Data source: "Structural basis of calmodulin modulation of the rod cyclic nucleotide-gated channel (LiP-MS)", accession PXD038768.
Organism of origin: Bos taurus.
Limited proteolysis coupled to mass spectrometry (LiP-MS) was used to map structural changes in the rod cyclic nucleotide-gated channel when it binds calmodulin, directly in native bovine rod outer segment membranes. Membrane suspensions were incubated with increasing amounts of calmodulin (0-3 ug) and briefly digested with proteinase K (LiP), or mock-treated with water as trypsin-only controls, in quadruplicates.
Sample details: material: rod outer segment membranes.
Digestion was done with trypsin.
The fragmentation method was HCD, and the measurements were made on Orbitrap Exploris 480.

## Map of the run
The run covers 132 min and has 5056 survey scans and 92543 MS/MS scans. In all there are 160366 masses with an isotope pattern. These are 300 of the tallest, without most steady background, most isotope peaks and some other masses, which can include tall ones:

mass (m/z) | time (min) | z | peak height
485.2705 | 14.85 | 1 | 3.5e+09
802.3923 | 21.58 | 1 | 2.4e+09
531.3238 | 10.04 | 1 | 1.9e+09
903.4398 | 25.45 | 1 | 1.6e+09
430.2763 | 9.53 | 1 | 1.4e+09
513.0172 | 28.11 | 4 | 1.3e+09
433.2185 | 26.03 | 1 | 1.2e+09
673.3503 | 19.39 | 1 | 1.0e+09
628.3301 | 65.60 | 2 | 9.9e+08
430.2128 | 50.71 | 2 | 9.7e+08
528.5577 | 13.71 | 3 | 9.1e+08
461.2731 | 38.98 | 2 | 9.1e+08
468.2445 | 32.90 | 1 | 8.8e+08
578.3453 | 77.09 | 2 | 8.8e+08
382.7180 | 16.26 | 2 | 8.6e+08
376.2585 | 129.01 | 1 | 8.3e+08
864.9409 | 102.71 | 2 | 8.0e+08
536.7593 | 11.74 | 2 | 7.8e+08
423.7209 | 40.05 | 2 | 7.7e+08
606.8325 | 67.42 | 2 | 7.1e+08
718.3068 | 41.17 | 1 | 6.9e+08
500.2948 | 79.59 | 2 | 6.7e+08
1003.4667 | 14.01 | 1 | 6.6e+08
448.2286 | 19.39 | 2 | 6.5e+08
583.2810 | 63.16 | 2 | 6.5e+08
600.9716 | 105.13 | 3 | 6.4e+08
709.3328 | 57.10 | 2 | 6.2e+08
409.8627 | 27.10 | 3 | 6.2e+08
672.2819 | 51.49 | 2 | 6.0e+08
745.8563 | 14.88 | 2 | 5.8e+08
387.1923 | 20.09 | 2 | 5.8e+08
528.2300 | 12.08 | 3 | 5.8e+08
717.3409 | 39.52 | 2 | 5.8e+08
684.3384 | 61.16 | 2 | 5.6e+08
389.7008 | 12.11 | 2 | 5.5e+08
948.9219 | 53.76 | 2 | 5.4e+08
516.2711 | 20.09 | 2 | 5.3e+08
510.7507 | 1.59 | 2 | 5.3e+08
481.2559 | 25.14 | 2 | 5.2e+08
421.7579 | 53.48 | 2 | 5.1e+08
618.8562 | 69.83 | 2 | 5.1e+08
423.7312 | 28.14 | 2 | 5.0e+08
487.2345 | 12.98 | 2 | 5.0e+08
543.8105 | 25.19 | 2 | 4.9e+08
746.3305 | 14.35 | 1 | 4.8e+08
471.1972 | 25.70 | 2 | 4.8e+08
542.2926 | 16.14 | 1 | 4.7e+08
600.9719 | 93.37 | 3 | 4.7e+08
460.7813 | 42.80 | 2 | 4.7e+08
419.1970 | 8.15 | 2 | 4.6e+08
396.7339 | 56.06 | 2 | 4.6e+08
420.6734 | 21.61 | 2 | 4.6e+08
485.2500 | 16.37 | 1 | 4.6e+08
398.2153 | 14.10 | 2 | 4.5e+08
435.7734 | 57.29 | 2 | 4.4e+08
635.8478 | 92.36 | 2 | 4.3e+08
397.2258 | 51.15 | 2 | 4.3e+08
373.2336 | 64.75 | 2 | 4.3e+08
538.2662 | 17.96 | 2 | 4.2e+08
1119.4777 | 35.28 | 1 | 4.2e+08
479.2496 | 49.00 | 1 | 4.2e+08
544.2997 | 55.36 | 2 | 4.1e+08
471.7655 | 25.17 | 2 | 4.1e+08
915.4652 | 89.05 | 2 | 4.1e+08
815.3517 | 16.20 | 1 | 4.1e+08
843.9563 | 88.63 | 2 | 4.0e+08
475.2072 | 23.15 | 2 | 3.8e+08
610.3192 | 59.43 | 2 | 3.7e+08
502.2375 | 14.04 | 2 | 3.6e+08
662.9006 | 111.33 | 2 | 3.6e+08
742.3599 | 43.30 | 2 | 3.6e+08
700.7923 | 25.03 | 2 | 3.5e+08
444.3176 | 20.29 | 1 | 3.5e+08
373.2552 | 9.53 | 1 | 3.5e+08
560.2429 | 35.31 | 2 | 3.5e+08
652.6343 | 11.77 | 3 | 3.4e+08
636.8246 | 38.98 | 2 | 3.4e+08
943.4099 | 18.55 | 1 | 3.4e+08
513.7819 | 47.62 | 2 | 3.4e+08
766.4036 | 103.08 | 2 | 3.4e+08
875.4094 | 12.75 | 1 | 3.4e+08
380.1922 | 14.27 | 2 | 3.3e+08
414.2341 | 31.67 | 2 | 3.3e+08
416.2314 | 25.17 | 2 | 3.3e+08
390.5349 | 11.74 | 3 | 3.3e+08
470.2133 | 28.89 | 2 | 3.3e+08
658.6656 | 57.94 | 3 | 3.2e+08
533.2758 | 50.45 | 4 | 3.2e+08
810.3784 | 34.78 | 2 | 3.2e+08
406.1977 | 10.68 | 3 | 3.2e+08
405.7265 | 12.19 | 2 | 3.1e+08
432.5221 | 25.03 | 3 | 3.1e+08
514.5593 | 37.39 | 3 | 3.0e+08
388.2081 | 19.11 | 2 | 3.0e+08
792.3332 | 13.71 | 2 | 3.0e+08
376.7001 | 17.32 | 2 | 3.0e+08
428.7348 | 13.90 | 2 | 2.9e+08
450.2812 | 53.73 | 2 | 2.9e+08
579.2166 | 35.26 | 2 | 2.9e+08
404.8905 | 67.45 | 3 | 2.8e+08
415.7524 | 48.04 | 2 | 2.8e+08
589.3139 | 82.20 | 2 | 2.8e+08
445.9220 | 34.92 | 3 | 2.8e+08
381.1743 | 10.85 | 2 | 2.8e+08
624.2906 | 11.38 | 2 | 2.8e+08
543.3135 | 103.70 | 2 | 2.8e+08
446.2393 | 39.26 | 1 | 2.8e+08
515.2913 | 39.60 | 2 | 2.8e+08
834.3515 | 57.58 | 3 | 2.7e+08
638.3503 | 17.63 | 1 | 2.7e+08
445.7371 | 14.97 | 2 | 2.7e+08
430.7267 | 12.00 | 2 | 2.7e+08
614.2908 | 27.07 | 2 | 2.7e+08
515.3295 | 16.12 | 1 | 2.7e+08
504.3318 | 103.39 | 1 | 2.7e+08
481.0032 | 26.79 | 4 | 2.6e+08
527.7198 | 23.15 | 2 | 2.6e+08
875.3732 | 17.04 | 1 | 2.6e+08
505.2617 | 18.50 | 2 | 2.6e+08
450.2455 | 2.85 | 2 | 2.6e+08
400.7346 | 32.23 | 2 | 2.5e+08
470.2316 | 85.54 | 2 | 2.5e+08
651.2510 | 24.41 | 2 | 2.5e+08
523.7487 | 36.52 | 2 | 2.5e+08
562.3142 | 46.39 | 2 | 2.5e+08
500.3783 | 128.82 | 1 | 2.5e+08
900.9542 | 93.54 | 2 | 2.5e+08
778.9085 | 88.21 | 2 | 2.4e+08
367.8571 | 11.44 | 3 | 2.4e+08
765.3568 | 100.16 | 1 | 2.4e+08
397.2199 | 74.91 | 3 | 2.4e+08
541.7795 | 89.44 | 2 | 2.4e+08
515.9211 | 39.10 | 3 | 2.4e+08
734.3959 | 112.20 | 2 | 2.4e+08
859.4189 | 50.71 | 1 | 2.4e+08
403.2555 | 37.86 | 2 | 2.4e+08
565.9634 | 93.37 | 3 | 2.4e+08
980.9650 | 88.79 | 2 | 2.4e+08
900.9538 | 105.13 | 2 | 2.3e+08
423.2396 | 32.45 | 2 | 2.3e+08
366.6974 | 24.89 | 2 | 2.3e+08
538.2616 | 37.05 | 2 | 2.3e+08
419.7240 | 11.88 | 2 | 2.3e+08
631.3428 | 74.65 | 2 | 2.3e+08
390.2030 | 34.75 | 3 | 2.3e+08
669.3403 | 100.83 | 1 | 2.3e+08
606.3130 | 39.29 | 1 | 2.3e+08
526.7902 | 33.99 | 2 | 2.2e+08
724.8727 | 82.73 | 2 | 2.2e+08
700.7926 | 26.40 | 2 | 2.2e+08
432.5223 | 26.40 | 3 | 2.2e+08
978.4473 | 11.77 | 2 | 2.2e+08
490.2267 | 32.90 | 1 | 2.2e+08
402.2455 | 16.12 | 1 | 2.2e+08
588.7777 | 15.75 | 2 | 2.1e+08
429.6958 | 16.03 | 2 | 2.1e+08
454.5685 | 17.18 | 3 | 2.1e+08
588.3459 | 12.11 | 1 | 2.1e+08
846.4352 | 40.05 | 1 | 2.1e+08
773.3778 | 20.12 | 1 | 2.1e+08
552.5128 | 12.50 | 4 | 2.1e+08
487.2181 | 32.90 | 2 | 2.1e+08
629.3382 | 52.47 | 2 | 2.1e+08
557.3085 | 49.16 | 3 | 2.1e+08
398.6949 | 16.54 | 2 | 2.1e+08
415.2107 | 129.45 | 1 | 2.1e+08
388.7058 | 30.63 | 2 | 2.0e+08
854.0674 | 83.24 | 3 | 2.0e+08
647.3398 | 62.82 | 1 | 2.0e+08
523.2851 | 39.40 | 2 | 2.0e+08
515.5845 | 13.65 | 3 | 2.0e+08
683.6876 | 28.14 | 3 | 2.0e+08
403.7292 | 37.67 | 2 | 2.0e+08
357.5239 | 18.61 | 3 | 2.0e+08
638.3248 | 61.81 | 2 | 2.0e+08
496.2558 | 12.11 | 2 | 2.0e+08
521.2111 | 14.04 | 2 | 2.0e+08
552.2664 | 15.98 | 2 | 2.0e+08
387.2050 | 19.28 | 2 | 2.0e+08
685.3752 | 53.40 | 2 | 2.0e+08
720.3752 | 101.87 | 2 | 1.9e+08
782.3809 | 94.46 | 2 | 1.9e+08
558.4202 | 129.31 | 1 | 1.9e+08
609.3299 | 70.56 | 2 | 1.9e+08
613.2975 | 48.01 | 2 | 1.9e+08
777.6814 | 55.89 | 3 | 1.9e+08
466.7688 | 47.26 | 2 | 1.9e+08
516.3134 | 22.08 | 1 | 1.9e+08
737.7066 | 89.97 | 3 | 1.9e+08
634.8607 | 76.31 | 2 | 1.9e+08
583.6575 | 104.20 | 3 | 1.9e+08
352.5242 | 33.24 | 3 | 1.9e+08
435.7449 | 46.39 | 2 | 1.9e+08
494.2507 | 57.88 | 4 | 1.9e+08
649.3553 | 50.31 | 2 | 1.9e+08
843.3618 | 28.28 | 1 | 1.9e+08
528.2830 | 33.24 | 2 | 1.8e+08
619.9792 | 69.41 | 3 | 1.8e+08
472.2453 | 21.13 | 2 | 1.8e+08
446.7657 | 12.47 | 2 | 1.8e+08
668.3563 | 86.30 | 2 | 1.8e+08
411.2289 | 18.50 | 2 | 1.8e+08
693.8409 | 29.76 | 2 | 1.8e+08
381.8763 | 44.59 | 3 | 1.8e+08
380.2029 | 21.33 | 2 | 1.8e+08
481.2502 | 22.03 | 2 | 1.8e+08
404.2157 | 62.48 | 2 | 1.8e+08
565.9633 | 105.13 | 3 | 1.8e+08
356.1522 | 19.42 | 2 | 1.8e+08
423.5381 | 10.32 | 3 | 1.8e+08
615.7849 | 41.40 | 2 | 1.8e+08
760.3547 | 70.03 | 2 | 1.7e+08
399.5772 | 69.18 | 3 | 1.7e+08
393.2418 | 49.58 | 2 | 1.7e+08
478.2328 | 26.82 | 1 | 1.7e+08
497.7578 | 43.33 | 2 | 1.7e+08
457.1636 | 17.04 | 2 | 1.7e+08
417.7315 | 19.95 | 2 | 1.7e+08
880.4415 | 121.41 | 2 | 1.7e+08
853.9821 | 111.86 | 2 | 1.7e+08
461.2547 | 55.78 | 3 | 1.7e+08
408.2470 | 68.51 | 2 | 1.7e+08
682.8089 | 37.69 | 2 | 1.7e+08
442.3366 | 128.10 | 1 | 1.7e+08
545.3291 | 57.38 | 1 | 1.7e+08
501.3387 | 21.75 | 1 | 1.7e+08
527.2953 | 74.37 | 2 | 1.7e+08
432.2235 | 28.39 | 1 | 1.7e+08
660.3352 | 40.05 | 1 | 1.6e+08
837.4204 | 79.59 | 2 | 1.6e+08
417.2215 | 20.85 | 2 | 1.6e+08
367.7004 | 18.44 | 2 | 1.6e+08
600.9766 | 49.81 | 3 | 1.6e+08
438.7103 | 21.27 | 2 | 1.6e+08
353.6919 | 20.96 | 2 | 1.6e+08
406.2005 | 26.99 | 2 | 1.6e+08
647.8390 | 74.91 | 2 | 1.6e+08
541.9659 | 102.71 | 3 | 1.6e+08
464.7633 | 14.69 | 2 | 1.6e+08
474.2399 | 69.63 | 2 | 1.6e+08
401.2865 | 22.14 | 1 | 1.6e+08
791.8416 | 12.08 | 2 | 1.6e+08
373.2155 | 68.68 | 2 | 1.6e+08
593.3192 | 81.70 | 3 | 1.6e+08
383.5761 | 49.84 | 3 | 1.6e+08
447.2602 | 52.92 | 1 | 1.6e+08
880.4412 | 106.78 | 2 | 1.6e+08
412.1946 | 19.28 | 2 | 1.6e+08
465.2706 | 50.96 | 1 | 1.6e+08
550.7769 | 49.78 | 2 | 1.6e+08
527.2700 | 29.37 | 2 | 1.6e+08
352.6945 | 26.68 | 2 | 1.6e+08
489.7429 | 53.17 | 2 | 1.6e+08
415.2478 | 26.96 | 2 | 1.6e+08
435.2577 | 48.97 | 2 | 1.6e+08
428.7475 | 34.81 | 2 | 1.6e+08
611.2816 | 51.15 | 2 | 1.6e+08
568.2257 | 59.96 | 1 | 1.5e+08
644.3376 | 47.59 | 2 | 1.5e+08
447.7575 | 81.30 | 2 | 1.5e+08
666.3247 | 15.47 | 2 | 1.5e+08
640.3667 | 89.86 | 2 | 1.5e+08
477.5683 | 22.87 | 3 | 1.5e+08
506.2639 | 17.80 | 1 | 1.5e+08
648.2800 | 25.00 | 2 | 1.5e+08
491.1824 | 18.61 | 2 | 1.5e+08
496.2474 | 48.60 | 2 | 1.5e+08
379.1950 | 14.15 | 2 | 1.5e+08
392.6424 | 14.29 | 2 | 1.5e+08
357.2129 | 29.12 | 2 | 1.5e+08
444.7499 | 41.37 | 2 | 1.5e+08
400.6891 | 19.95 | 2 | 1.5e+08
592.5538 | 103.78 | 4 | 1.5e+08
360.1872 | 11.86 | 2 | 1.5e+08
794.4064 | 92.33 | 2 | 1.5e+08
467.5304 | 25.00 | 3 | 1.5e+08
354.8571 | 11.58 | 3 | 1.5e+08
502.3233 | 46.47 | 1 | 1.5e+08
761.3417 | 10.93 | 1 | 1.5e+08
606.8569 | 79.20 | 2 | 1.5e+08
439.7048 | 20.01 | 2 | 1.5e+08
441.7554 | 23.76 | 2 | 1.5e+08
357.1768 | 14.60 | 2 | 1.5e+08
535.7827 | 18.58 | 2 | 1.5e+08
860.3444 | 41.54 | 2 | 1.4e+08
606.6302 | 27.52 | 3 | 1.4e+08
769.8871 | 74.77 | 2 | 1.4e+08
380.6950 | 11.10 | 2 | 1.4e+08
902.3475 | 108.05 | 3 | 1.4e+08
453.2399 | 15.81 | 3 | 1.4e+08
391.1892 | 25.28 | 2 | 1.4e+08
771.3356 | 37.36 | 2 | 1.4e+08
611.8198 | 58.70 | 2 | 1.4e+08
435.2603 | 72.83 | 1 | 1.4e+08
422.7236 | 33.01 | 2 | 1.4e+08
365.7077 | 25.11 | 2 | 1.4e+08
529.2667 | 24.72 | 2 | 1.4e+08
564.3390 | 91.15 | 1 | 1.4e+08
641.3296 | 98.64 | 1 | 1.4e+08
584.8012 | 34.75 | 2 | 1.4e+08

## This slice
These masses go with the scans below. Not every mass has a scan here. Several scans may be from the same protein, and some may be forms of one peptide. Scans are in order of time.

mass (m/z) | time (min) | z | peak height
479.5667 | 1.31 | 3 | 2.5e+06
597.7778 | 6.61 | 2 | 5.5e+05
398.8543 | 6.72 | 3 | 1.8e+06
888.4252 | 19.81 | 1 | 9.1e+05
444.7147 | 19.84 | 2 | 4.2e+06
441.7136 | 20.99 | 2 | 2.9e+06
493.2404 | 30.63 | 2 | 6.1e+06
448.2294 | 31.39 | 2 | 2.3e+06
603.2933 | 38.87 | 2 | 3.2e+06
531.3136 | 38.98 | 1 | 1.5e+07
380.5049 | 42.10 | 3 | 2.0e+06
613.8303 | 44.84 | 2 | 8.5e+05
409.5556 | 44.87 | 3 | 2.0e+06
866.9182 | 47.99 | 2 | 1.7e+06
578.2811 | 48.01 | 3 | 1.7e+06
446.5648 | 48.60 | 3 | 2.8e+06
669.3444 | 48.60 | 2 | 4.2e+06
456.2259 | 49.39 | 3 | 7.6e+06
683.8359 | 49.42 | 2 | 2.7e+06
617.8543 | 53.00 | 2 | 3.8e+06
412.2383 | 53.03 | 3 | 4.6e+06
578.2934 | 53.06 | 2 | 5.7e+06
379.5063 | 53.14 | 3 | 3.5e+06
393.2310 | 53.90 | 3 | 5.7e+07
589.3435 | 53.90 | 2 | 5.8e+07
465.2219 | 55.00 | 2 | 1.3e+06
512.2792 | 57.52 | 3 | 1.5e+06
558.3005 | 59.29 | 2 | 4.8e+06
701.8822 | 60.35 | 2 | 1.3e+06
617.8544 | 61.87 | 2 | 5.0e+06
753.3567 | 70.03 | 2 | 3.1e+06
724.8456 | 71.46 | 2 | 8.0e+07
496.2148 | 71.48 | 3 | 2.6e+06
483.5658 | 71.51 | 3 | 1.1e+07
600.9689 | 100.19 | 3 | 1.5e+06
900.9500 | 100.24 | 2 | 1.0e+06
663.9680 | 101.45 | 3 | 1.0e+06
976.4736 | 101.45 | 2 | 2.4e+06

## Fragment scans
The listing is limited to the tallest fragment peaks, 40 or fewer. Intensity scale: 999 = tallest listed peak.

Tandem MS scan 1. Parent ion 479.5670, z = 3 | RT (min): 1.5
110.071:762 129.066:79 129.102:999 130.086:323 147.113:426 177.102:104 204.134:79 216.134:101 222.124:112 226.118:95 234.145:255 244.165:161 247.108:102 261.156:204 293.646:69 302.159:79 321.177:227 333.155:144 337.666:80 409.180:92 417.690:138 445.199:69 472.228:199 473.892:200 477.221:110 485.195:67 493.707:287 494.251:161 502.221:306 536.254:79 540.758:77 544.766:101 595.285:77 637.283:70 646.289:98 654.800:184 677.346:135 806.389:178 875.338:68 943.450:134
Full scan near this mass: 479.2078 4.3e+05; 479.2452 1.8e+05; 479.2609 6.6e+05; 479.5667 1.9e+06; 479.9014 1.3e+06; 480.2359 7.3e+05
Leading candidate: KNNHHEENISSK
Assignment confidence: 0.99
Lower-ranked matches: nothing close
Assigned peaks: H immonium at 110.071, y1-H2O at 129.102, y1-NH3 at 130.086, y1 at 147.113, y2-H2O at 216.134, b2-NH3 at 226.118, y2 at 234.145, y3 at 321.177, b7²⁺ at 445.199, y8²⁺ at 472.228, prec-NH3³⁺ at 473.892, b4-NH3 at 477.221, b8-NH3²⁺ at 493.707, b4 at 494.251, b8²⁺ at 502.221, y9²⁺ at 540.758, b11-NH3²⁺ at 637.283, y11-NH3²⁺ at 646.289, y11²⁺ at 654.800, y6 at 677.346, y7 at 806.389, y8 at 943.450

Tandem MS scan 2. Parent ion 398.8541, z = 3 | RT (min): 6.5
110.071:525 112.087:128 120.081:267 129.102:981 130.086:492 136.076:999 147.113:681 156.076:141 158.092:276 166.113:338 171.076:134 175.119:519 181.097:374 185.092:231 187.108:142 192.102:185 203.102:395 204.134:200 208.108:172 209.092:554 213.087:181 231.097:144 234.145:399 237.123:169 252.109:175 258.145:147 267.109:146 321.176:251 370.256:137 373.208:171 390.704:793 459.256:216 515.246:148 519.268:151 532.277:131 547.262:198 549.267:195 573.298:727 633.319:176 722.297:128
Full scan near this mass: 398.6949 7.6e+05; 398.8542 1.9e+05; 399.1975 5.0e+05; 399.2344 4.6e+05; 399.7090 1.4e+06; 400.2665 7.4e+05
Compared with scan 1, the neutral mass is about 242.14 Da lighter. Shared peaks include scan 1's y1, y2 and y3. Moved by the same mass: scan 1's b4 to 252.109 (b2 here).
Leading candidate: NHHEENISSK
Assignment confidence: 0.65
Lower-ranked matches: nothing close
Assigned peaks: H immonium at 110.071, y1-H2O at 129.102, y1-NH3 at 130.086, y1 at 147.113, y2 at 234.145, b2 at 252.109, y3 at 321.176

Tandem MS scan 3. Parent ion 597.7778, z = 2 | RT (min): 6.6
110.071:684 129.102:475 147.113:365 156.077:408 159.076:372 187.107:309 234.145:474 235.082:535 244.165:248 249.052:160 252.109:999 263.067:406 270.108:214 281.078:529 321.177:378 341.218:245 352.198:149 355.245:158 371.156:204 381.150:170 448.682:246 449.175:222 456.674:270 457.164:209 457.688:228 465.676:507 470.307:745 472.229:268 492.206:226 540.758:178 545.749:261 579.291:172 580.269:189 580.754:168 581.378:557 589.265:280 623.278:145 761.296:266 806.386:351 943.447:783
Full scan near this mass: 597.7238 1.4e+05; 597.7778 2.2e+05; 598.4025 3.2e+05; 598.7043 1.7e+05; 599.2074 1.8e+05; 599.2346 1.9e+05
Compared with scan 1, the neutral mass is about 242.14 Da lighter. Recurring here: scan 1's y1, y2, y3, y7, y8, y8²⁺ and y9²⁺. Shifted by that mass, divided by the ion's charge: scan 1's b4 to 252.109 (b2 here), b8²⁺ to 381.150 (b6²⁺ here).
Leading candidate: NHHEENISSK
Assignment confidence: 0.99
Lower-ranked matches: nothing close
Assigned peaks: H immonium at 110.071, y1-H2O at 129.102, y1 at 147.113, y2 at 234.145, b2-NH3 at 235.082, b2 at 252.109, y3 at 321.177, b3-H2O at 371.156, b6²⁺ at 381.150, y8²⁺ at 472.229, y9²⁺ at 540.758, prec-NH3²⁺ at 589.265, b6 at 761.296, y7 at 806.386, y8 at 943.447

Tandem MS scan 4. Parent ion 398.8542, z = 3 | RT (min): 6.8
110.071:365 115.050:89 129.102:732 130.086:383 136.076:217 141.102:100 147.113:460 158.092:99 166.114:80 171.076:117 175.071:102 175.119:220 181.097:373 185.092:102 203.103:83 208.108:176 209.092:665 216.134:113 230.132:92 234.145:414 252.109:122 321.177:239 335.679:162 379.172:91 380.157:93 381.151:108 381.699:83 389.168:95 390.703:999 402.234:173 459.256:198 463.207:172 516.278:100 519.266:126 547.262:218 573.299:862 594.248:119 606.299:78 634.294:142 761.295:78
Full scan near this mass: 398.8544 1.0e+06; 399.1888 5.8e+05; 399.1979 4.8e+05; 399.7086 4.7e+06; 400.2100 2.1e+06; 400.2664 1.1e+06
The same neutral mass as scan 3, at another charge and at about the same time. Recurring here: scan 3's b2, b6, b6²⁺, y1, y2 and y3.
Leading candidate: NHHEENISSK
Assignment confidence: 0.99
Lower-ranked matches: nothing close
Assigned peaks: H immonium at 110.071, y1-H2O at 129.102, y1-NH3 at 130.086, y1 at 147.113, y2-H2O at 216.134, y2 at 234.145, b2 at 252.109, y3 at 321.177, b6²⁺ at 381.151, b3 at 389.168, b6 at 761.295

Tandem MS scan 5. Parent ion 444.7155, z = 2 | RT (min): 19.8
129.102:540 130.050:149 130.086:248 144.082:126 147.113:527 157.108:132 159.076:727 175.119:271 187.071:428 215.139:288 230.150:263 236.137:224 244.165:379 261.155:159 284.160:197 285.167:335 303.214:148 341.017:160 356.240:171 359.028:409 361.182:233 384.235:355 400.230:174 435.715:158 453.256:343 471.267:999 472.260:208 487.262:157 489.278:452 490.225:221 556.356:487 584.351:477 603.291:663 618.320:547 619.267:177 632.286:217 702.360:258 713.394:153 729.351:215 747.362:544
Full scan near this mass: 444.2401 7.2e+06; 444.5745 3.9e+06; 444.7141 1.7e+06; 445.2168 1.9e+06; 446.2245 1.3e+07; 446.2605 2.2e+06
Leading candidate: DAVMNNPK
Assignment confidence: 0.99
Lower-ranked matches: nothing close
Assigned peaks: y1-H2O at 129.102, y1-NH3 at 130.086, y1 at 147.113, a2 at 159.076, b2 at 187.071, y2 at 244.165, y5 at 603.291, y6 at 702.360

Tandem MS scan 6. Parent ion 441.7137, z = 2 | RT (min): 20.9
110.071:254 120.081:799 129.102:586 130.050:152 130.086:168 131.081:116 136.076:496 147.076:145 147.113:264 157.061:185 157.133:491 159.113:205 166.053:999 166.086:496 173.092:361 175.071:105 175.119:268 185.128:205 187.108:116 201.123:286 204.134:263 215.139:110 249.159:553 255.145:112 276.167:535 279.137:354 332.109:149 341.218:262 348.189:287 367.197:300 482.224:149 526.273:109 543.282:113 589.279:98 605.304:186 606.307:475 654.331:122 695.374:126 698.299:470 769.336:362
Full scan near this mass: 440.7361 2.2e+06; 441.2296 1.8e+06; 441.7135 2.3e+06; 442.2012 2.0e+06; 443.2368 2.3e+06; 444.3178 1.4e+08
Leading candidate: LASEDYGK
Assignment confidence: 0.99
Lower-ranked matches: nothing close
Assigned peaks: y1-H2O at 129.102, y1-NH3 at 130.086, Y immonium at 136.076, y1 at 147.113, a2 at 157.133, b2 at 185.128, y2-NH3 at 187.108, y2 at 204.134, internal SED at 332.109, y3 at 367.197, y4 at 482.224, y6 at 698.299, y7 at 769.336

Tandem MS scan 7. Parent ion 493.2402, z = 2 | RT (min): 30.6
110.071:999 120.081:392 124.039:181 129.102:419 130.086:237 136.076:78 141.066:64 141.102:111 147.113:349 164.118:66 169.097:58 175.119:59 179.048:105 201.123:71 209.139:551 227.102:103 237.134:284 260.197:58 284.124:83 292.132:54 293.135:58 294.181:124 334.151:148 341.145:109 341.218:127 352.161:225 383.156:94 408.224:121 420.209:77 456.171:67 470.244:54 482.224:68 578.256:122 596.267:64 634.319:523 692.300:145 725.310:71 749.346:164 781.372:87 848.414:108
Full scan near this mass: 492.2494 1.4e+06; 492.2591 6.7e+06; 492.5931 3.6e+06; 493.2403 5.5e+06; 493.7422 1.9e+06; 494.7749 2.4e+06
Leading candidate: HVDPENFK
Assignment confidence: 0.99
Lower-ranked matches: nothing close
Assigned peaks: H immonium at 110.071, F immonium at 120.081, y1-H2O at 129.102, y1-NH3 at 130.086, y1 at 147.113, a2 at 209.139, internal PE at 227.102, b2 at 237.134, y2 at 294.181, b3-H2O at 334.151, internal PEN at 341.145, b3 at 352.161, y3 at 408.224, internal DPEN at 456.171, b5 at 578.256, y5 at 634.319, b6 at 692.300, y6 at 749.346, y7 at 848.414

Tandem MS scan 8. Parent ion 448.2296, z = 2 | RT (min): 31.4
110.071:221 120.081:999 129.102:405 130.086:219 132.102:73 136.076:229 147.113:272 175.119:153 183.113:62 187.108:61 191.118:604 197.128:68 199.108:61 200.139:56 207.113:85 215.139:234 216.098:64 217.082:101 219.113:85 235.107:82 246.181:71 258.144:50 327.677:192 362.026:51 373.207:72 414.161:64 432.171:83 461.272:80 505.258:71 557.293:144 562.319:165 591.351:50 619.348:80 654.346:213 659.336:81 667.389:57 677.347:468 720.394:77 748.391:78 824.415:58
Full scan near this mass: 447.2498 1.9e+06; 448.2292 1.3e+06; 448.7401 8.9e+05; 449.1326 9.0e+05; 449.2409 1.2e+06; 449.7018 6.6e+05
Leading candidate: AFDTSQVK
Assignment confidence: 0.99
Lower-ranked matches: nothing close
Assigned peaks: F immonium at 120.081, y1-H2O at 129.102, y1-NH3 at 130.086, y1 at 147.113, a2 at 191.118, internal SQ at 216.098, internal DT at 217.082, b2 at 219.113, y2 at 246.181, internal DTSQ at 432.171, y4 at 461.272, y5 at 562.319, y6-H2O at 659.336, y6 at 677.347, y7 at 824.415

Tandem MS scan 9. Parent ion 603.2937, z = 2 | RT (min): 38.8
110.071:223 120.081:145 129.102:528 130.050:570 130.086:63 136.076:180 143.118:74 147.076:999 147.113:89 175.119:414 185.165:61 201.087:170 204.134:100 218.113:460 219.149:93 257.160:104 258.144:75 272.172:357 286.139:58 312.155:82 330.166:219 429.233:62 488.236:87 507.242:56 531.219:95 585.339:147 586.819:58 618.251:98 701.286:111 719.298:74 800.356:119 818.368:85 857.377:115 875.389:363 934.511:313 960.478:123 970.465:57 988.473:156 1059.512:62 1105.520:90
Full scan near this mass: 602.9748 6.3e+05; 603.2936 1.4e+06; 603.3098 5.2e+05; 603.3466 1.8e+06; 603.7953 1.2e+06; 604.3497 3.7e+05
Leading candidate: YTEHSTVGLAQ
Assignment confidence: 0.99
Lower-ranked matches: nothing close
Assigned peaks: H immonium at 110.071, y1-NH3 at 130.050, Y immonium at 136.076, y1 at 147.076, y2-NH3 at 201.087, y2 at 218.113, internal TVG at 258.144, b4 at 531.219, b5 at 618.251, b6-H2O at 701.286, b6 at 719.298, b7-H2O at 800.356, b7 at 818.368, b8-H2O at 857.377, b8 at 875.389, a9 at 960.478, b9-H2O at 970.465, b9 at 988.473, b10 at 1059.512

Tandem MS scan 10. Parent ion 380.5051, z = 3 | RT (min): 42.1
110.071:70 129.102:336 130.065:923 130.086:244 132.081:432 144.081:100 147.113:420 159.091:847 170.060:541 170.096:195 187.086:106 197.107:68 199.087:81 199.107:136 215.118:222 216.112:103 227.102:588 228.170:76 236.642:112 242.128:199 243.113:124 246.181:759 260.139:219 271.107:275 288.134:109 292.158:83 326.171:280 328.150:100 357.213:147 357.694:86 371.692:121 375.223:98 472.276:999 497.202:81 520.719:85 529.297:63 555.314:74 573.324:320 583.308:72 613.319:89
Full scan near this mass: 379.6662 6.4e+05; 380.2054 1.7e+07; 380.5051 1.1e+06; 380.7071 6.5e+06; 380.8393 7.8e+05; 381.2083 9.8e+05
Leading candidate: VDEVGGEALGR and a calcium ion in place of two protons (+37.947 Da), position not fixed by the fragments
Assignment confidence: 0.40
Lower-ranked matches: nothing close
Assigned peaks: y2-NH3 at 215.118, y10²⁺ at 520.719

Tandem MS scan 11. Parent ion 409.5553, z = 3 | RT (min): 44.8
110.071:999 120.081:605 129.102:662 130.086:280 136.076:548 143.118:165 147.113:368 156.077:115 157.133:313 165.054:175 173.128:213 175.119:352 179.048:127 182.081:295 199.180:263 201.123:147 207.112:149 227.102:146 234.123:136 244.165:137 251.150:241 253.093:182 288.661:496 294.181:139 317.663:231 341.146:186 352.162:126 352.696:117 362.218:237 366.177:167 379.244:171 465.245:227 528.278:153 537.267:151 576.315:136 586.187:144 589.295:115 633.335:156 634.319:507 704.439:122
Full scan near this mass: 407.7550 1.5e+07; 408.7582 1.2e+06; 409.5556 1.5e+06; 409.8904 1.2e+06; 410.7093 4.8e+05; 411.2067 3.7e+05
Against scan 7, the neutral mass is about 241.18 Da heavier. Shared peaks include that scan's y1, y2 and y5.
Leading candidate: KLHVDPENFK
Assignment confidence: 0.99
Lower-ranked matches: nothing close
Assigned peaks: H immonium at 110.071, F immonium at 120.081, y1-H2O at 129.102, y1-NH3 at 130.086, y1 at 147.113, internal PE at 227.102, internal LH at 251.150, b5-NH3²⁺ at 288.661, y2 at 294.181, y5²⁺ at 317.663, internal PEN at 341.146, internal HVD at 352.162, b3-NH3 at 362.218, b3 at 379.244, internal LHVD at 465.245, y4 at 537.267, b5-NH3 at 576.315, y5 at 634.319

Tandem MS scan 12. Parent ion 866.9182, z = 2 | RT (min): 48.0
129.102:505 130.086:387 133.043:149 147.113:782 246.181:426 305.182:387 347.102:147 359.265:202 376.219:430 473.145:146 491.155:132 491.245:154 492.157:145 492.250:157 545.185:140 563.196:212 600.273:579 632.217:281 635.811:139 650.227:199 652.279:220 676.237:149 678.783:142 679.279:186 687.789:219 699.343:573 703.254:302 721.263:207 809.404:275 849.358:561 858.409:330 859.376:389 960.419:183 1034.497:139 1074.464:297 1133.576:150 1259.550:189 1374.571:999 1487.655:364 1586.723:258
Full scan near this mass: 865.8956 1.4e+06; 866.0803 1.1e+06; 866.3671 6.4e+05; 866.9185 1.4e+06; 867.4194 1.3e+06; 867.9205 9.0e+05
Leading candidate: DRVNDVC[Carbamidomethyl]TNGQDLVK
Assignment confidence: 0.99
Lower-ranked matches: nothing close
Assigned peaks: y1-H2O at 129.102, y1-NH3 at 130.086, C(cam) immonium at 133.043, y1 at 147.113, y2 at 246.181, y3 at 359.265, b5 at 600.273, b12-H2O²⁺ at 678.783, b12-NH3²⁺ at 679.279, b12²⁺ at 687.789, b6 at 699.343, y14²⁺ at 809.404, prec-NH3²⁺ at 858.409, b7 at 859.376, b8 at 960.419, y9 at 1034.497, b9 at 1074.464, b11 at 1259.550, b12 at 1374.571, b13 at 1487.655, b14 at 1586.723

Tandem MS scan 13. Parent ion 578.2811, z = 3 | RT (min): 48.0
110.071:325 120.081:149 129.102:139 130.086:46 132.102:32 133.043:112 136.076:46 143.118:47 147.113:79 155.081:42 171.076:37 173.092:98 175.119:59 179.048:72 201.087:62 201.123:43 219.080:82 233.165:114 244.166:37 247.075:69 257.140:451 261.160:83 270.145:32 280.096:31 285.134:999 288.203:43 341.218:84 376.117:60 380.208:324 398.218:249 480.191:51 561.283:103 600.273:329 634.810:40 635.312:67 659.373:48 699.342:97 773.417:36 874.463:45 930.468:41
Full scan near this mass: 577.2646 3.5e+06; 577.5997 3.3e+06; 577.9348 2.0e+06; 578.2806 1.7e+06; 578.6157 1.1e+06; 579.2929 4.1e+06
The same neutral mass as scan 12, in a different charge state and at about the same time. Recurring here: scan 12's b5, b6 and y1.
Leading candidate: DRVNDVC[Carbamidomethyl]TNGQDLVK
Assignment confidence: 0.90
Lower-ranked matches: nothing close
Assigned peaks: y1-H2O at 129.102, y1-NH3 at 130.086, C(cam) immonium at 133.043, y1 at 147.113, b5 at 600.273, y6 at 659.373, b6 at 699.342, y7 at 773.417, y8 at 874.463

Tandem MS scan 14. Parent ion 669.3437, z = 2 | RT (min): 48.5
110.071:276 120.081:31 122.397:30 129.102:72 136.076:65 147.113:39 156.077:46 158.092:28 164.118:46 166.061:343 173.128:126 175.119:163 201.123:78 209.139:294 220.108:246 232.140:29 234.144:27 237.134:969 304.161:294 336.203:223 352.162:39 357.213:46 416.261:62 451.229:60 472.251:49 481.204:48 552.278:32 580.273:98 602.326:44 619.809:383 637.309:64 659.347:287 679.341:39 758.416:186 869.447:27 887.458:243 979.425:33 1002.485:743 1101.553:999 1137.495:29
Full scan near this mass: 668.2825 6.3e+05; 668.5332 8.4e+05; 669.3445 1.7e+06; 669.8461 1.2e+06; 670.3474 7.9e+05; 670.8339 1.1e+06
Leading candidate: VHVDEVGGEALGR
Assignment confidence: 0.99
Lower-ranked matches: nothing close
Assigned peaks: H immonium at 110.071, y1-NH3 at 158.092, y1 at 175.119, a2 at 209.139, y2 at 232.140, b2 at 237.134, b3 at 336.203, internal HVD at 352.162, y4 at 416.261, b4 at 451.229, internal HVDE at 481.204, a5 at 552.278, b5 at 580.273, y6 at 602.326, y12²⁺ at 619.809, y7 at 659.347, b6 at 679.341, y8 at 758.416, y9-H2O at 869.447, y9 at 887.458, y10 at 1002.485, y11 at 1101.553

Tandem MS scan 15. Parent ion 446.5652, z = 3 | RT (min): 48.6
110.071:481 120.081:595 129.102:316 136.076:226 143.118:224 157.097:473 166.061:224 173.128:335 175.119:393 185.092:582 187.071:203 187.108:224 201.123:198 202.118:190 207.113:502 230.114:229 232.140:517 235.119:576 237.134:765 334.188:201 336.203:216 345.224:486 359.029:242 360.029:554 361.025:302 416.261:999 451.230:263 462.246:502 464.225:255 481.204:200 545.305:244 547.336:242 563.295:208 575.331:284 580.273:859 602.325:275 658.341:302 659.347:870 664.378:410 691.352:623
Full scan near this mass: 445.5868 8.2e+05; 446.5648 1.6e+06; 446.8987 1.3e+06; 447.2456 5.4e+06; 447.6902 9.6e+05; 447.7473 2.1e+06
Same neutral mass as scan 14, at another charge and at about the same time. The peaks in common include that scan's b3, b4, b5, y1, y2, y4, y6 and y7.
Leading candidate: VHVDEVGGEALGR
Assignment confidence: 0.99
Lower-ranked matches: nothing close
Assigned peaks: H immonium at 110.071, internal VG-CO at 129.102, internal VG at 157.097, y1 at 175.119, internal GE at 187.071, y2 at 232.140, b2 at 237.134, b3 at 336.203, y3 at 345.224, y4 at 416.261, b4 at 451.230, internal HVDE at 481.204, y5 at 545.305, b5 at 580.273, y6 at 602.325, y7 at 659.347

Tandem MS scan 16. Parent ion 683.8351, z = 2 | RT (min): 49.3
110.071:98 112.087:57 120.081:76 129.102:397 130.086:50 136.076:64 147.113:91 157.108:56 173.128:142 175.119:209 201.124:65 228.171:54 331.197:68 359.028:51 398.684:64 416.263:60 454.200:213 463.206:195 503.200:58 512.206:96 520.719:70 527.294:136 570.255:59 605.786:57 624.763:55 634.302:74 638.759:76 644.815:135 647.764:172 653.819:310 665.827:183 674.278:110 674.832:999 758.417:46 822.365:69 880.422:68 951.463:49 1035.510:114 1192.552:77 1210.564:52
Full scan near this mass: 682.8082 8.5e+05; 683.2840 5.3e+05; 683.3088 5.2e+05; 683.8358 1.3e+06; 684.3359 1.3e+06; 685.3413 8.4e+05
Leading candidate: VKVDEVGGEALGR plus a calcium ion in place of two protons (+37.947 Da), site not determined
Assignment confidence: 0.90
Lower-ranked matches: nothing close
Assigned peaks: R-NH3 immonium at 112.087, y1-H2O at 157.108, y1 at 175.119, b2 at 228.171, y4 at 416.263, y9-H2O²⁺ at 454.200, y9²⁺ at 463.206, y10-NH3²⁺ at 512.206, y10²⁺ at 520.719, y5-H2O at 527.294, y11²⁺ at 570.255, y12²⁺ at 634.302, prec-H2O²⁺ at 674.832, y8 at 758.417, b8 at 822.365, b12 at 1192.552

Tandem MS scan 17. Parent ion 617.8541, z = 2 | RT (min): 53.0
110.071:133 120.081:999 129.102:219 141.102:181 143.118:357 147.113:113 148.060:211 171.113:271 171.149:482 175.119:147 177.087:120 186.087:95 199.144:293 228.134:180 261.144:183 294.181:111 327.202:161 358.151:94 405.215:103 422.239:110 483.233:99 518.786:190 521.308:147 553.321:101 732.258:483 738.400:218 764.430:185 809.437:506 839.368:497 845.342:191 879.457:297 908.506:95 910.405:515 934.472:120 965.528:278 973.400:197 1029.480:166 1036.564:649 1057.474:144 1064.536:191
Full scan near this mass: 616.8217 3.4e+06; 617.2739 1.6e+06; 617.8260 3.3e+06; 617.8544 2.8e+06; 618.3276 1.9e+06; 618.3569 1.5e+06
Leading candidate: VVAGVANALAH[Carbamidomethyl]R
Assignment confidence: 0.70
Lower-ranked matches: nothing close
Assigned peaks: H immonium at 110.071, a2 at 171.149, y1 at 175.119, b2 at 199.144, internal VAG at 228.134, b4 at 327.202, y10²⁺ at 518.786, y4 at 553.321, y6 at 738.400, y7 at 809.437, y8 at 908.506, y9 at 965.528, y10 at 1036.564

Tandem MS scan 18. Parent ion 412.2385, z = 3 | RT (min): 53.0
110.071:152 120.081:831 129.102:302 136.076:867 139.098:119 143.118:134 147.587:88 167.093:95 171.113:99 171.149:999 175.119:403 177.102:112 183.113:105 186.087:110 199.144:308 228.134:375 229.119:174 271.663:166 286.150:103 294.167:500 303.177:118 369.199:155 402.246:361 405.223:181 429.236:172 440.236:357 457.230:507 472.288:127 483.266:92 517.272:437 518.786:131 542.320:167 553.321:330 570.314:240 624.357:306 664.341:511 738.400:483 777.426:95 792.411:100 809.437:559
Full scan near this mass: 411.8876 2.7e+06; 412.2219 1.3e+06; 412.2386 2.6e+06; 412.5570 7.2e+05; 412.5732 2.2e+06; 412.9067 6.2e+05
Leading candidate: VVAGVANALAH[Carbamidomethyl]R
Assignment confidence: 0.90
Lower-ranked matches: nothing close
Assigned peaks: H immonium at 110.071, a2 at 171.149, y1 at 175.119, b2 at 199.144, internal VAG at 228.134, y2 at 369.199, y7²⁺ at 405.223, y3 at 440.236, y9²⁺ at 483.266, y10²⁺ at 518.786, y4 at 553.321, y5 at 624.357, y6 at 738.400, y7-NH3 at 792.411, y7 at 809.437

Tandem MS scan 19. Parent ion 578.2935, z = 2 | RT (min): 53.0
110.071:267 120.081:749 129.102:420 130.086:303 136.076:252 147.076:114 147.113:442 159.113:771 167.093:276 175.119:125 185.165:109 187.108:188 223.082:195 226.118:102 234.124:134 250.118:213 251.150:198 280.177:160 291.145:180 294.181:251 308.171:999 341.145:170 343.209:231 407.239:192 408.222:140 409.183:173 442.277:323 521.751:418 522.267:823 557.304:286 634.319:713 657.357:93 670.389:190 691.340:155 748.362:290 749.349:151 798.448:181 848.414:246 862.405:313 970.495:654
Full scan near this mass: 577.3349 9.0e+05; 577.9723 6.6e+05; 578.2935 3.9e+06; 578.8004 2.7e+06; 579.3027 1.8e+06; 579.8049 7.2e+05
Compared with scan 11, the neutral mass is about 71.07 Da lighter. Shared peaks include that scan's y1, y2 and y5. Shifted by that mass: that scan's b3 to 308.171 (b2 here).
Leading candidate: LH[Carbamidomethyl]VDPENFK
Assignment confidence: 0.75
Lower-ranked matches: nothing close
Assigned peaks: H immonium at 110.071, F immonium at 120.081, y1-H2O at 129.102, y1-NH3 at 130.086, y1 at 147.113, a2 at 280.177, y2 at 294.181, b2 at 308.171, internal PEN at 341.145, b3 at 407.239, y3 at 408.222, internal H[Carbamidomethyl]VD at 409.183, y8²⁺ at 521.751, b4 at 522.267, y5 at 634.319, b6 at 748.362, y6 at 749.349, y7 at 848.414, b7 at 862.405

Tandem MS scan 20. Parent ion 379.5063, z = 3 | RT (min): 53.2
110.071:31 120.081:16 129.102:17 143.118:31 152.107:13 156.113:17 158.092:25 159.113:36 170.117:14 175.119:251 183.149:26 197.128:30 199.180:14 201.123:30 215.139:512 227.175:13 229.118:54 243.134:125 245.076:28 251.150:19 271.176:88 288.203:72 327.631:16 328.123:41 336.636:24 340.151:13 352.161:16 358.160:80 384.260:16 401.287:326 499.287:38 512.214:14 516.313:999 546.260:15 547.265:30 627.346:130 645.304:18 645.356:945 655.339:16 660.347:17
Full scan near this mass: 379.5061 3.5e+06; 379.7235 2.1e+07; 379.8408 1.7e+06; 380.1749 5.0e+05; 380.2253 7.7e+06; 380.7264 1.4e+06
Leading candidate: LHVDPENFK + a calcium ion in place of two protons (+37.947 Da) (site open)
Assignment confidence: 0.25
Lower-ranked matches: nothing close
Assigned peaks: H immonium at 110.071, F immonium at 120.081, y1-H2O at 129.102, b2 at 251.150, y5-H2O²⁺ at 327.631, y5-NH3²⁺ at 328.123, y5²⁺ at 336.636, y8²⁺ at 512.214

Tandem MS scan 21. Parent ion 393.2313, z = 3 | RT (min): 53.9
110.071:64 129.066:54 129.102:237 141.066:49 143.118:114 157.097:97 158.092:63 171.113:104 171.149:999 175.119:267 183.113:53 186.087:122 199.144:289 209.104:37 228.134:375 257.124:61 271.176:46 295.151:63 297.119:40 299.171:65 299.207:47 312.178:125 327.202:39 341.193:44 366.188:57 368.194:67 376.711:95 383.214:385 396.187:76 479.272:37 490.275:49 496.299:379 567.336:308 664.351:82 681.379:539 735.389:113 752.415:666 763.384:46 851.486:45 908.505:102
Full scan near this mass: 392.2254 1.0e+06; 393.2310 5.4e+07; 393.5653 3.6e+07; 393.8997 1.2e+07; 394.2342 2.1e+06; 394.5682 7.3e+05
Relative to scan 18, the neutral mass is about 57.02 Da lighter. Recurring here: scan 18's b2 and y1. Moved by the same mass: scan 18's y2 to 312.178, y3 to 383.214, y4 to 496.299, y5 to 567.336, y6 to 681.379.
Leading candidate: VVAGVANALAHR
Assignment confidence: 0.99
Lower-ranked matches: nothing close
Assigned peaks: H immonium at 110.071, internal AG at 129.066, internal GV-CO at 129.102, internal VA-CO at 143.118, internal GV at 157.097, y1-NH3 at 158.092, internal VA at 171.113, a2 at 171.149, y1 at 175.119, internal AN at 186.087, b2 at 199.144, internal AH at 209.104, internal VAG at 228.134, internal ANA at 257.124, y2-NH3 at 295.151, internal NAL at 299.171, a4 at 299.207, y2 at 312.178, b4 at 327.202, y6²⁺ at 341.193, y3-NH3 at 366.188, y7-NH3²⁺ at 368.194, y7²⁺ at 376.711, y3 at 383.214, y4-NH3 at 479.272, y10²⁺ at 490.275, y4 at 496.299, y5 at 567.336, y6-NH3 at 664.351, y6 at 681.379, y7-NH3 at 735.389, y7 at 752.415, y8 at 851.486, y9 at 908.505

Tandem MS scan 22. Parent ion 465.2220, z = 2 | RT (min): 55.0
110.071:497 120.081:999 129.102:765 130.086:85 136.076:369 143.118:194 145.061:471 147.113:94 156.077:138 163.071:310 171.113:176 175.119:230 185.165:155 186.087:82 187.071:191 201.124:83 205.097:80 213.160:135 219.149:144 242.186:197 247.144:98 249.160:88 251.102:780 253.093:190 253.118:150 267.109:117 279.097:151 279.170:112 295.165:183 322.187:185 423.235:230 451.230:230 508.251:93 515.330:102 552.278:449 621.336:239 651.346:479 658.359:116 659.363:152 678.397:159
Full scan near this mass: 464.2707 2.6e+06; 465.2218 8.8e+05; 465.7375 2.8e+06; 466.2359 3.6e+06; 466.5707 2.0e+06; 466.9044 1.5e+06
Leading candidate: DYVEFTR
Assignment confidence: 0.95
Lower-ranked matches: nothing close
Assigned peaks: F immonium at 120.081, Y immonium at 136.076, y1 at 175.119, a2 at 251.102, b2 at 279.097, y3 at 423.235, y4 at 552.278, y5 at 651.346

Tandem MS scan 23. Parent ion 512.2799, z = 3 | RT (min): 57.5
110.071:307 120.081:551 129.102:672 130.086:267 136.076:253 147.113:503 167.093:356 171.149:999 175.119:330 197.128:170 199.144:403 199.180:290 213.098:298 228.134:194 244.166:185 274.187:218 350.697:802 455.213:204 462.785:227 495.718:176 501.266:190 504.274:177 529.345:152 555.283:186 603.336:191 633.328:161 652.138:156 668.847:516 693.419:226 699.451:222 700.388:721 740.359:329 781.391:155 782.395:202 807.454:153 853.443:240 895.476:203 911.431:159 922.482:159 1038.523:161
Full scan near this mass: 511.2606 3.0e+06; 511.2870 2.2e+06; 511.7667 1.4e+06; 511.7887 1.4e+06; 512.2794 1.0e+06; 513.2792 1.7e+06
Compared with scan 18, the neutral mass is about 300.12 Da heavier. Shared peaks include that scan's b2. Shifted by that mass, divided by the ion's charge: that scan's y3 to 740.359 (y5 here), y4 to 853.443 (y6 here), y6 to 1038.523 (y8 here), y7²⁺ to 555.283 (y9²⁺ here), y9²⁺ to 633.328 (y11²⁺ here).
Leading candidate: VVAGVANALAHRYH[Carbamidomethyl]
Assignment confidence: 0.85
Lower-ranked matches: nothing close
Assigned peaks: H immonium at 110.071, Y immonium at 136.076, a2 at 171.149, b2 at 199.144, y1 at 213.098, internal VAG at 228.134, y9²⁺ at 555.283, y11²⁺ at 633.328, y12²⁺ at 668.847, y5 at 740.359, y6 at 853.443, y8 at 1038.523

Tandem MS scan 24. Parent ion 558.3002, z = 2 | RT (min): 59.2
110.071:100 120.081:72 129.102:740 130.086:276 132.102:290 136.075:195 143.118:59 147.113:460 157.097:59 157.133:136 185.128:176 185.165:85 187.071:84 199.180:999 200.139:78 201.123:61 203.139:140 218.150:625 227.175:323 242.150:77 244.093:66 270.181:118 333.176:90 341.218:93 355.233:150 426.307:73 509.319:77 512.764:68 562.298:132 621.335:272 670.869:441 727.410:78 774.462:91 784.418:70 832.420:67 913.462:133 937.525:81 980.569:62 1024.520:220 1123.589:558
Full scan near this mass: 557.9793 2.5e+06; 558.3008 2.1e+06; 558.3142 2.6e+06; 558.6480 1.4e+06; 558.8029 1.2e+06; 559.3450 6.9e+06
Leading candidate: VKVDEVGGEAL
Assignment confidence: 0.85
Lower-ranked matches: nothing close
Assigned peaks: y1 at 132.102, y2-H2O at 185.128, y2 at 203.139, b8 at 784.418, b9 at 913.462

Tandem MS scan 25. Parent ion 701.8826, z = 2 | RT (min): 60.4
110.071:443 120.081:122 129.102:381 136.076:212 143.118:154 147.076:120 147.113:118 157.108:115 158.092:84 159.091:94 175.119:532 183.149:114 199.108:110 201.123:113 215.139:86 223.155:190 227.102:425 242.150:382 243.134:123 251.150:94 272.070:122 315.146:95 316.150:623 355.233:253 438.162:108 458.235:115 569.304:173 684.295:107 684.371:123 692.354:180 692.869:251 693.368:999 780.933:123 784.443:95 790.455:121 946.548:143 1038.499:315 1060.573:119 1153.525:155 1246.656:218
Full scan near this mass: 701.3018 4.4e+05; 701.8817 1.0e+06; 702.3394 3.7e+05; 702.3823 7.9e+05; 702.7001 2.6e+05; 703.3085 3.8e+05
Leading candidate: RWSQLLANSATR
Assignment confidence: 0.90
Lower-ranked matches: nothing close
Assigned peaks: y1-H2O at 157.108, y1-NH3 at 158.092, W immonium at 159.091, y1 at 175.119, internal QLL at 355.233, prec-H2O²⁺ at 692.869, prec-NH3²⁺ at 693.368, b6 at 784.443, y10 at 1060.573, y11 at 1246.656

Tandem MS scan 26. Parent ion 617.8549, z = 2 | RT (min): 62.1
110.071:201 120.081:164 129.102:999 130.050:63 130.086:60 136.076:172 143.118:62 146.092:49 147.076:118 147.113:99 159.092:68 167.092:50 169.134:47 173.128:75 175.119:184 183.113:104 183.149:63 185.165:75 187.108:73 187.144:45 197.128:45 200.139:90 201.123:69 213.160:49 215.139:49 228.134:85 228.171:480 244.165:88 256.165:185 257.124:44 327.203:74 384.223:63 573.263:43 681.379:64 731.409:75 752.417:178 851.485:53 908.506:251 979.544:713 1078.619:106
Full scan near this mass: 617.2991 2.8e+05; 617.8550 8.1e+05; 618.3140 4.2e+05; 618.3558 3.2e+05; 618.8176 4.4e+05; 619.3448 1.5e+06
Against scan 21, this peptide measures about 57.02 Da heavier. The peaks in common include that scan's y1, y6, y7, y8 and y9. Moved by the same mass: scan 21's b2 to 256.165, b4 to 384.223.
Leading candidate: [Carbamidomethyl]-VVAGVANALAHR
Assignment confidence: 0.80
Lower-ranked matches: nothing close
Assigned peaks: H immonium at 110.071, a1 at 129.102, y1 at 175.119, internal VAG at 228.134, a2 at 228.171, b2 at 256.165, internal ANA at 257.124, b3 at 327.203, b4 at 384.223, y6 at 681.379, y7 at 752.417, y8 at 851.485, y9 at 908.506, y10 at 979.544, y11 at 1078.619

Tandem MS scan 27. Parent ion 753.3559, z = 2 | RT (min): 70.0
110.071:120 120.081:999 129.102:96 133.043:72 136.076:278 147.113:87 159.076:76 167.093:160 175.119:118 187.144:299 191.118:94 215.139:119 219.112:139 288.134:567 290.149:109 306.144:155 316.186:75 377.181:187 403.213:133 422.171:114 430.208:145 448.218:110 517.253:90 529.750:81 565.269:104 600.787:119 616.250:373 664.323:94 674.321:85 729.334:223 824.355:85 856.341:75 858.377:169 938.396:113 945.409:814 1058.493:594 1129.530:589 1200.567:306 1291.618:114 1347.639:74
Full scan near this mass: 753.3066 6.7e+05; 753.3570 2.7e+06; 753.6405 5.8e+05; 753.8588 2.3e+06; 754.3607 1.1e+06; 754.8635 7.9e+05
Leading candidate: GTFAALSELH[Carbamidomethyl]C[Carbamidomethyl]DK
Assignment confidence: 0.90
Lower-ranked matches: nothing close
Assigned peaks: H immonium at 110.071, F immonium at 120.081, y1-H2O at 129.102, C(cam) immonium at 133.043, y1 at 147.113, b2 at 159.076, internal FA-CO at 191.118, internal FA at 219.112, b3-H2O at 288.134, internal FAA at 290.149, b3 at 306.144, b4 at 377.181, y3 at 422.171, b5-H2O at 430.208, b5 at 448.218, y8²⁺ at 529.750, y9²⁺ at 565.269, y10²⁺ at 600.787, y4 at 616.250, y11²⁺ at 674.321, y5 at 729.334, y6 at 858.377, y7 at 945.409, y8 at 1058.493, y9 at 1129.530, y10 at 1200.567, y11 at 1347.639

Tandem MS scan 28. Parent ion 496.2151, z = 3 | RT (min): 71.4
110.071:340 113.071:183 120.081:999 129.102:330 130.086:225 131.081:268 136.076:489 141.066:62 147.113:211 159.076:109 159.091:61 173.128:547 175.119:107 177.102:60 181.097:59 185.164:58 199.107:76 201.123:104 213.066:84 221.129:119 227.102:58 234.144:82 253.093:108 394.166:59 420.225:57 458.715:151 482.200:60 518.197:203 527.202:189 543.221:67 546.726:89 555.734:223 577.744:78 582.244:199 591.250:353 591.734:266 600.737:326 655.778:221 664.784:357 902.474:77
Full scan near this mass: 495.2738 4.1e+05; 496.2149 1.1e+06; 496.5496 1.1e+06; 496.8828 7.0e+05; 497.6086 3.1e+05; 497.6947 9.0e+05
Leading candidate: GTFAALSELHC[Carbamidomethyl]DK plus a calcium ion in place of two protons (+37.947 Da), site not determined
Assignment confidence: 0.40
Lower-ranked matches: nothing close
Assigned peaks: H immonium at 110.071, F immonium at 120.081, y1-H2O at 129.102, y1-NH3 at 130.086, a2 at 131.081, b2-H2O at 141.066, y1 at 147.113, b2 at 159.076, internal LS-CO at 173.128, internal LS at 201.123, y9-H2O²⁺ at 546.726, y9²⁺ at 555.734, y10-H2O²⁺ at 582.244, y10²⁺ at 591.250, y11-H2O²⁺ at 655.778, y11²⁺ at 664.784

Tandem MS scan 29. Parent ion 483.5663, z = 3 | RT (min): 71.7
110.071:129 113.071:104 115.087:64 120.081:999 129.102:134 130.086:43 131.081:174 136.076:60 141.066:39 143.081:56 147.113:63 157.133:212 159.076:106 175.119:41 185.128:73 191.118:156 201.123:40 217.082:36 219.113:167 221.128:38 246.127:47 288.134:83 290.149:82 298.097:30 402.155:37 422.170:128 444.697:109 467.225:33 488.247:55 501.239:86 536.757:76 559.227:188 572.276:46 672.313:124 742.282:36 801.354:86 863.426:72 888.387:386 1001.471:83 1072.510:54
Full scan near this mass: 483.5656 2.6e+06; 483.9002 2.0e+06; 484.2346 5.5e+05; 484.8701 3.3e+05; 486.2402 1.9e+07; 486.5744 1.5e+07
Relative to scan 27, the neutral mass is about 57.02 Da lighter. Recurring here: that scan's b2, y1 and y3. Moved by the same mass: scan 27's y4 to 559.227, y5 to 672.313, y6 to 801.354, y7 to 888.387, y8 to 1001.471.
Leading candidate: GTFAALSELHC[Carbamidomethyl]DK
Assignment confidence: 0.99
Lower-ranked matches: nothing close
Assigned peaks: H immonium at 110.071, internal AA-CO at 115.087, F immonium at 120.081, y1-H2O at 129.102, y1-NH3 at 130.086, a2 at 131.081, b2-H2O at 141.066, internal AA at 143.081, y1 at 147.113, internal AL-CO at 157.133, b2 at 159.076, internal AL at 185.128, internal FA-CO at 191.118, internal LS at 201.123, internal SE at 217.082, internal FA at 219.113, b3-H2O at 288.134, internal FAA at 290.149, internal HC[Carbamidomethyl] at 298.097, y3 at 422.170, y7²⁺ at 444.697, internal SELH at 467.225, y8²⁺ at 501.239, y9²⁺ at 536.757, y4 at 559.227, y10²⁺ at 572.276, y5 at 672.313, y6 at 801.354, y7 at 888.387, y8 at 1001.471, y9 at 1072.510

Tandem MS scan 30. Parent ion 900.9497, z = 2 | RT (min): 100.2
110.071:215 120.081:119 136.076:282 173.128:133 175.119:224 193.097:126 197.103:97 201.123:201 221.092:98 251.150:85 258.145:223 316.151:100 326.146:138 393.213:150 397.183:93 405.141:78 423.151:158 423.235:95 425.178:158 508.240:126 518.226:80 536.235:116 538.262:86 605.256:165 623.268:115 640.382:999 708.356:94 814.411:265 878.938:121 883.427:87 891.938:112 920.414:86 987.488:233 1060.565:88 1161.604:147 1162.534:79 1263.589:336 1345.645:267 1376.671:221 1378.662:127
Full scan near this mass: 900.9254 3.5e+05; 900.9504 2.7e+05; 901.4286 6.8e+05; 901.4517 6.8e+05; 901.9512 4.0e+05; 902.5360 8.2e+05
Leading candidate: GRELPTAFDYVEFTR
Assignment confidence: 0.90
Lower-ranked matches: nothing close
Assigned peaks: F immonium at 120.081, Y immonium at 136.076, y1 at 175.119, b2-NH3 at 197.103, b3-NH3 at 326.146, y3 at 423.235, y6 at 814.411, prec-H2O²⁺ at 891.938, b9 at 987.488, y11 at 1345.645, b12 at 1378.662

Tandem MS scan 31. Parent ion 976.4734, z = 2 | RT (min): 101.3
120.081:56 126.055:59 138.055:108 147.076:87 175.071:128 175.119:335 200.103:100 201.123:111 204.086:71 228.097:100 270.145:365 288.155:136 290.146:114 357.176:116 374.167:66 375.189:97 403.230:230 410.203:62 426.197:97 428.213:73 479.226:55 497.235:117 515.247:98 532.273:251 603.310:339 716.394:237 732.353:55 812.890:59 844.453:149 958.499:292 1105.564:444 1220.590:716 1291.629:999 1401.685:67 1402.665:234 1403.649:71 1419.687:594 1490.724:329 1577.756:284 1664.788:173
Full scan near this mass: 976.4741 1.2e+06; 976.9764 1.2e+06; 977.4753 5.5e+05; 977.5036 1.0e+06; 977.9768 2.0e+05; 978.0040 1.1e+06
Leading candidate: SSLSSAQADFNQLAELDR
Assignment confidence: 0.99
Lower-ranked matches: nothing close
Assigned peaks: F immonium at 120.081, a2 at 147.076, b2 at 175.071, y1 at 175.119, internal AQ at 200.103, internal SL at 201.123, b3-H2O at 270.145, b3 at 288.155, y2 at 290.146, b4-H2O at 357.176, internal SSAQ at 374.167, b4 at 375.189, y3 at 403.230, b6-H2O at 515.247, y4 at 532.273, y5 at 603.310, y6 at 716.394, b8 at 732.353, y7 at 844.453, y8 at 958.499, y9 at 1105.564, y10 at 1220.590, y11 at 1291.629, y12-H2O at 1401.685, b14-H2O at 1402.665, b14-NH3 at 1403.649, y12 at 1419.687, y13 at 1490.724, y14 at 1577.756, y15 at 1664.788

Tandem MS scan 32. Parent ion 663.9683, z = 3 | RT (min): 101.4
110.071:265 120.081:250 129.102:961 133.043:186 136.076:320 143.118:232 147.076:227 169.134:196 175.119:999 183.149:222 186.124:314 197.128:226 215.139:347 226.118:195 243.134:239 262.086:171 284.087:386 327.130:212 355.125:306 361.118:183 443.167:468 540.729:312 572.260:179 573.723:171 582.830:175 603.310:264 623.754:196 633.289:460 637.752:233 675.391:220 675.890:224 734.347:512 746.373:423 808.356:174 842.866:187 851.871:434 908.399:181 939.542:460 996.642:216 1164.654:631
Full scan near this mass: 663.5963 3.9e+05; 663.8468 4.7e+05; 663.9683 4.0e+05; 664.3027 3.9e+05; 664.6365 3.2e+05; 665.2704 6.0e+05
Leading candidate: SSLSSAQADFNQLAELDR + a potassium ion in place of a proton (+37.956 Da) (site open)
Assignment confidence: 0.40
Lower-ranked matches: nothing close
Assigned peaks: F immonium at 120.081, a2 at 147.076, y1 at 175.119, y5 at 603.310, y14²⁺ at 808.356, y15-H2O²⁺ at 842.866, y15²⁺ at 851.871, y16²⁺ at 908.399

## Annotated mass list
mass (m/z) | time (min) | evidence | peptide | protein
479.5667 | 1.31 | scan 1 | KNNHHEENISSK | SPTAN1
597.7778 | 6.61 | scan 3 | NHHEENISSK | SPTAN1
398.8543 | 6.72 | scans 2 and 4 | NHHEENISSK | SPTAN1
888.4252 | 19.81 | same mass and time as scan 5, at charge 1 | DAVMNNPK | HBB (or a close relative)
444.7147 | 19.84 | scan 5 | DAVMNNPK | HBB (or a close relative)
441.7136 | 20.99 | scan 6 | LASEDYGK | SPTAN1
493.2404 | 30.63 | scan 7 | HVDPENFK | HBB (or a close relative)
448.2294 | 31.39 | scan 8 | AFDTSQVK | SPTAN1
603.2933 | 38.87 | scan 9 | YTEHSTVGLAQ | SPTAN1
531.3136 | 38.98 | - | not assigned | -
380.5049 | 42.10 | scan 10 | VDEVGGEALGR with a calcium ion in place of two protons (+37.947 Da) (unlocalised) (only a guess) | HBB (or a close relative), if the peptide is right
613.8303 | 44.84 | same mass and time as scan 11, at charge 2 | KLHVDPENFK | HBB (or a close relative)
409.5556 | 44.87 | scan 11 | KLHVDPENFK | HBB (or a close relative)
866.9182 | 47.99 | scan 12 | DRVNDVC[Carbamidomethyl]TNGQDLVK | SPTAN1
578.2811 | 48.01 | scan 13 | DRVNDVC[Carbamidomethyl]TNGQDLVK | SPTAN1
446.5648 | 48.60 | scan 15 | VHVDEVGGEALGR | a variant or close relative of HBB
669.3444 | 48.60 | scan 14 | VHVDEVGGEALGR | a variant or close relative of HBB
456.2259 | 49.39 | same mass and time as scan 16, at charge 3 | VKVDEVGGEALGR and a calcium ion in place of two protons (+37.947 Da), position not fixed by the fragments | HBB (or a close relative)
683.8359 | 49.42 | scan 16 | VKVDEVGGEALGR, carrying a calcium ion in place of two protons (+37.947 Da) at an undetermined site | HBB (or a close relative)
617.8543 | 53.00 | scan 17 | VVAGVANALAH[Carbamidomethyl]R (uncertain) | HBB (or a close relative), if the peptide is right
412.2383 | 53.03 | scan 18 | VVAGVANALAH[Carbamidomethyl]R | HBB (or a close relative)
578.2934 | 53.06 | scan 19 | LH[Carbamidomethyl]VDPENFK (uncertain) | HBB (or a close relative), if the peptide is right
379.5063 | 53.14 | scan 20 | LHVDPENFK, carrying a calcium ion in place of two protons (+37.947 Da) at an undetermined site (only a guess) | HBB (or a close relative), if the peptide is right
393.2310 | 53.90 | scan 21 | VVAGVANALAHR | HBB (or a close relative)
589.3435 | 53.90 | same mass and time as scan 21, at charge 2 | VVAGVANALAHR | HBB (or a close relative)
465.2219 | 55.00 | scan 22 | DYVEFTR | SPTAN1
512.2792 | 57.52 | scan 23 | VVAGVANALAHRYH[Carbamidomethyl] | HBB (or a close relative)
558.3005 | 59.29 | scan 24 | VKVDEVGGEAL | HBB (or a close relative)
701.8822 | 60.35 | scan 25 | RWSQLLANSATR | SPTAN1
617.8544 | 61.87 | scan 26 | [Carbamidomethyl]-VVAGVANALAHR (uncertain) | HBB (or a close relative), if the peptide is right
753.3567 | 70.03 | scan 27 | GTFAALSELH[Carbamidomethyl]C[Carbamidomethyl]DK | HBB (or a close relative)
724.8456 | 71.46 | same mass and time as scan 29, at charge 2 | GTFAALSELHC[Carbamidomethyl]DK | HBB (or a close relative)
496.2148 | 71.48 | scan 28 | GTFAALSELHC[Carbamidomethyl]DK, carrying a calcium ion in place of two protons (+37.947 Da) at an undetermined site (only a guess) | HBB (or a close relative), if the peptide is right
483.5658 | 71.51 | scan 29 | GTFAALSELHC[Carbamidomethyl]DK | HBB (or a close relative)
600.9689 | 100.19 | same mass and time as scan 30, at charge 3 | GRELPTAFDYVEFTR | SPTAN1
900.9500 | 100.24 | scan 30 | GRELPTAFDYVEFTR | SPTAN1
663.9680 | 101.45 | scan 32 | SSLSSAQADFNQLAELDR with a potassium ion in place of a proton (+37.956 Da); the site is not settled (only a guess) | SPTAN1, if the peptide is right
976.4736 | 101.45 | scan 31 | SSLSSAQADFNQLAELDR | SPTAN1

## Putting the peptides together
- Scans 1, 3, 4, 6, 8, 9, 12, 13, 22, 25, 30 and 31: 10 peptides of Spectrin alpha, non-erythrocytic 1 (SPTAN1, A0A3Q1LWG5). These scans cover residues 1666-1673, 1714-1721, 1909-1935, 2049-2060, 2123-2140, 2288-2298 and 2459-2473 of its 2478 residues. Scans 2 and 32 may belong here too.
- Scans 5, 7, 11, 14, 15, 16, 18, 21, 23, 24, 27 and 29: 9 peptides of Hemoglobin subunit beta (HBB, P02070) or of its close relatives. Scans 10, 17, 19, 20, 26 and 28 may belong here too.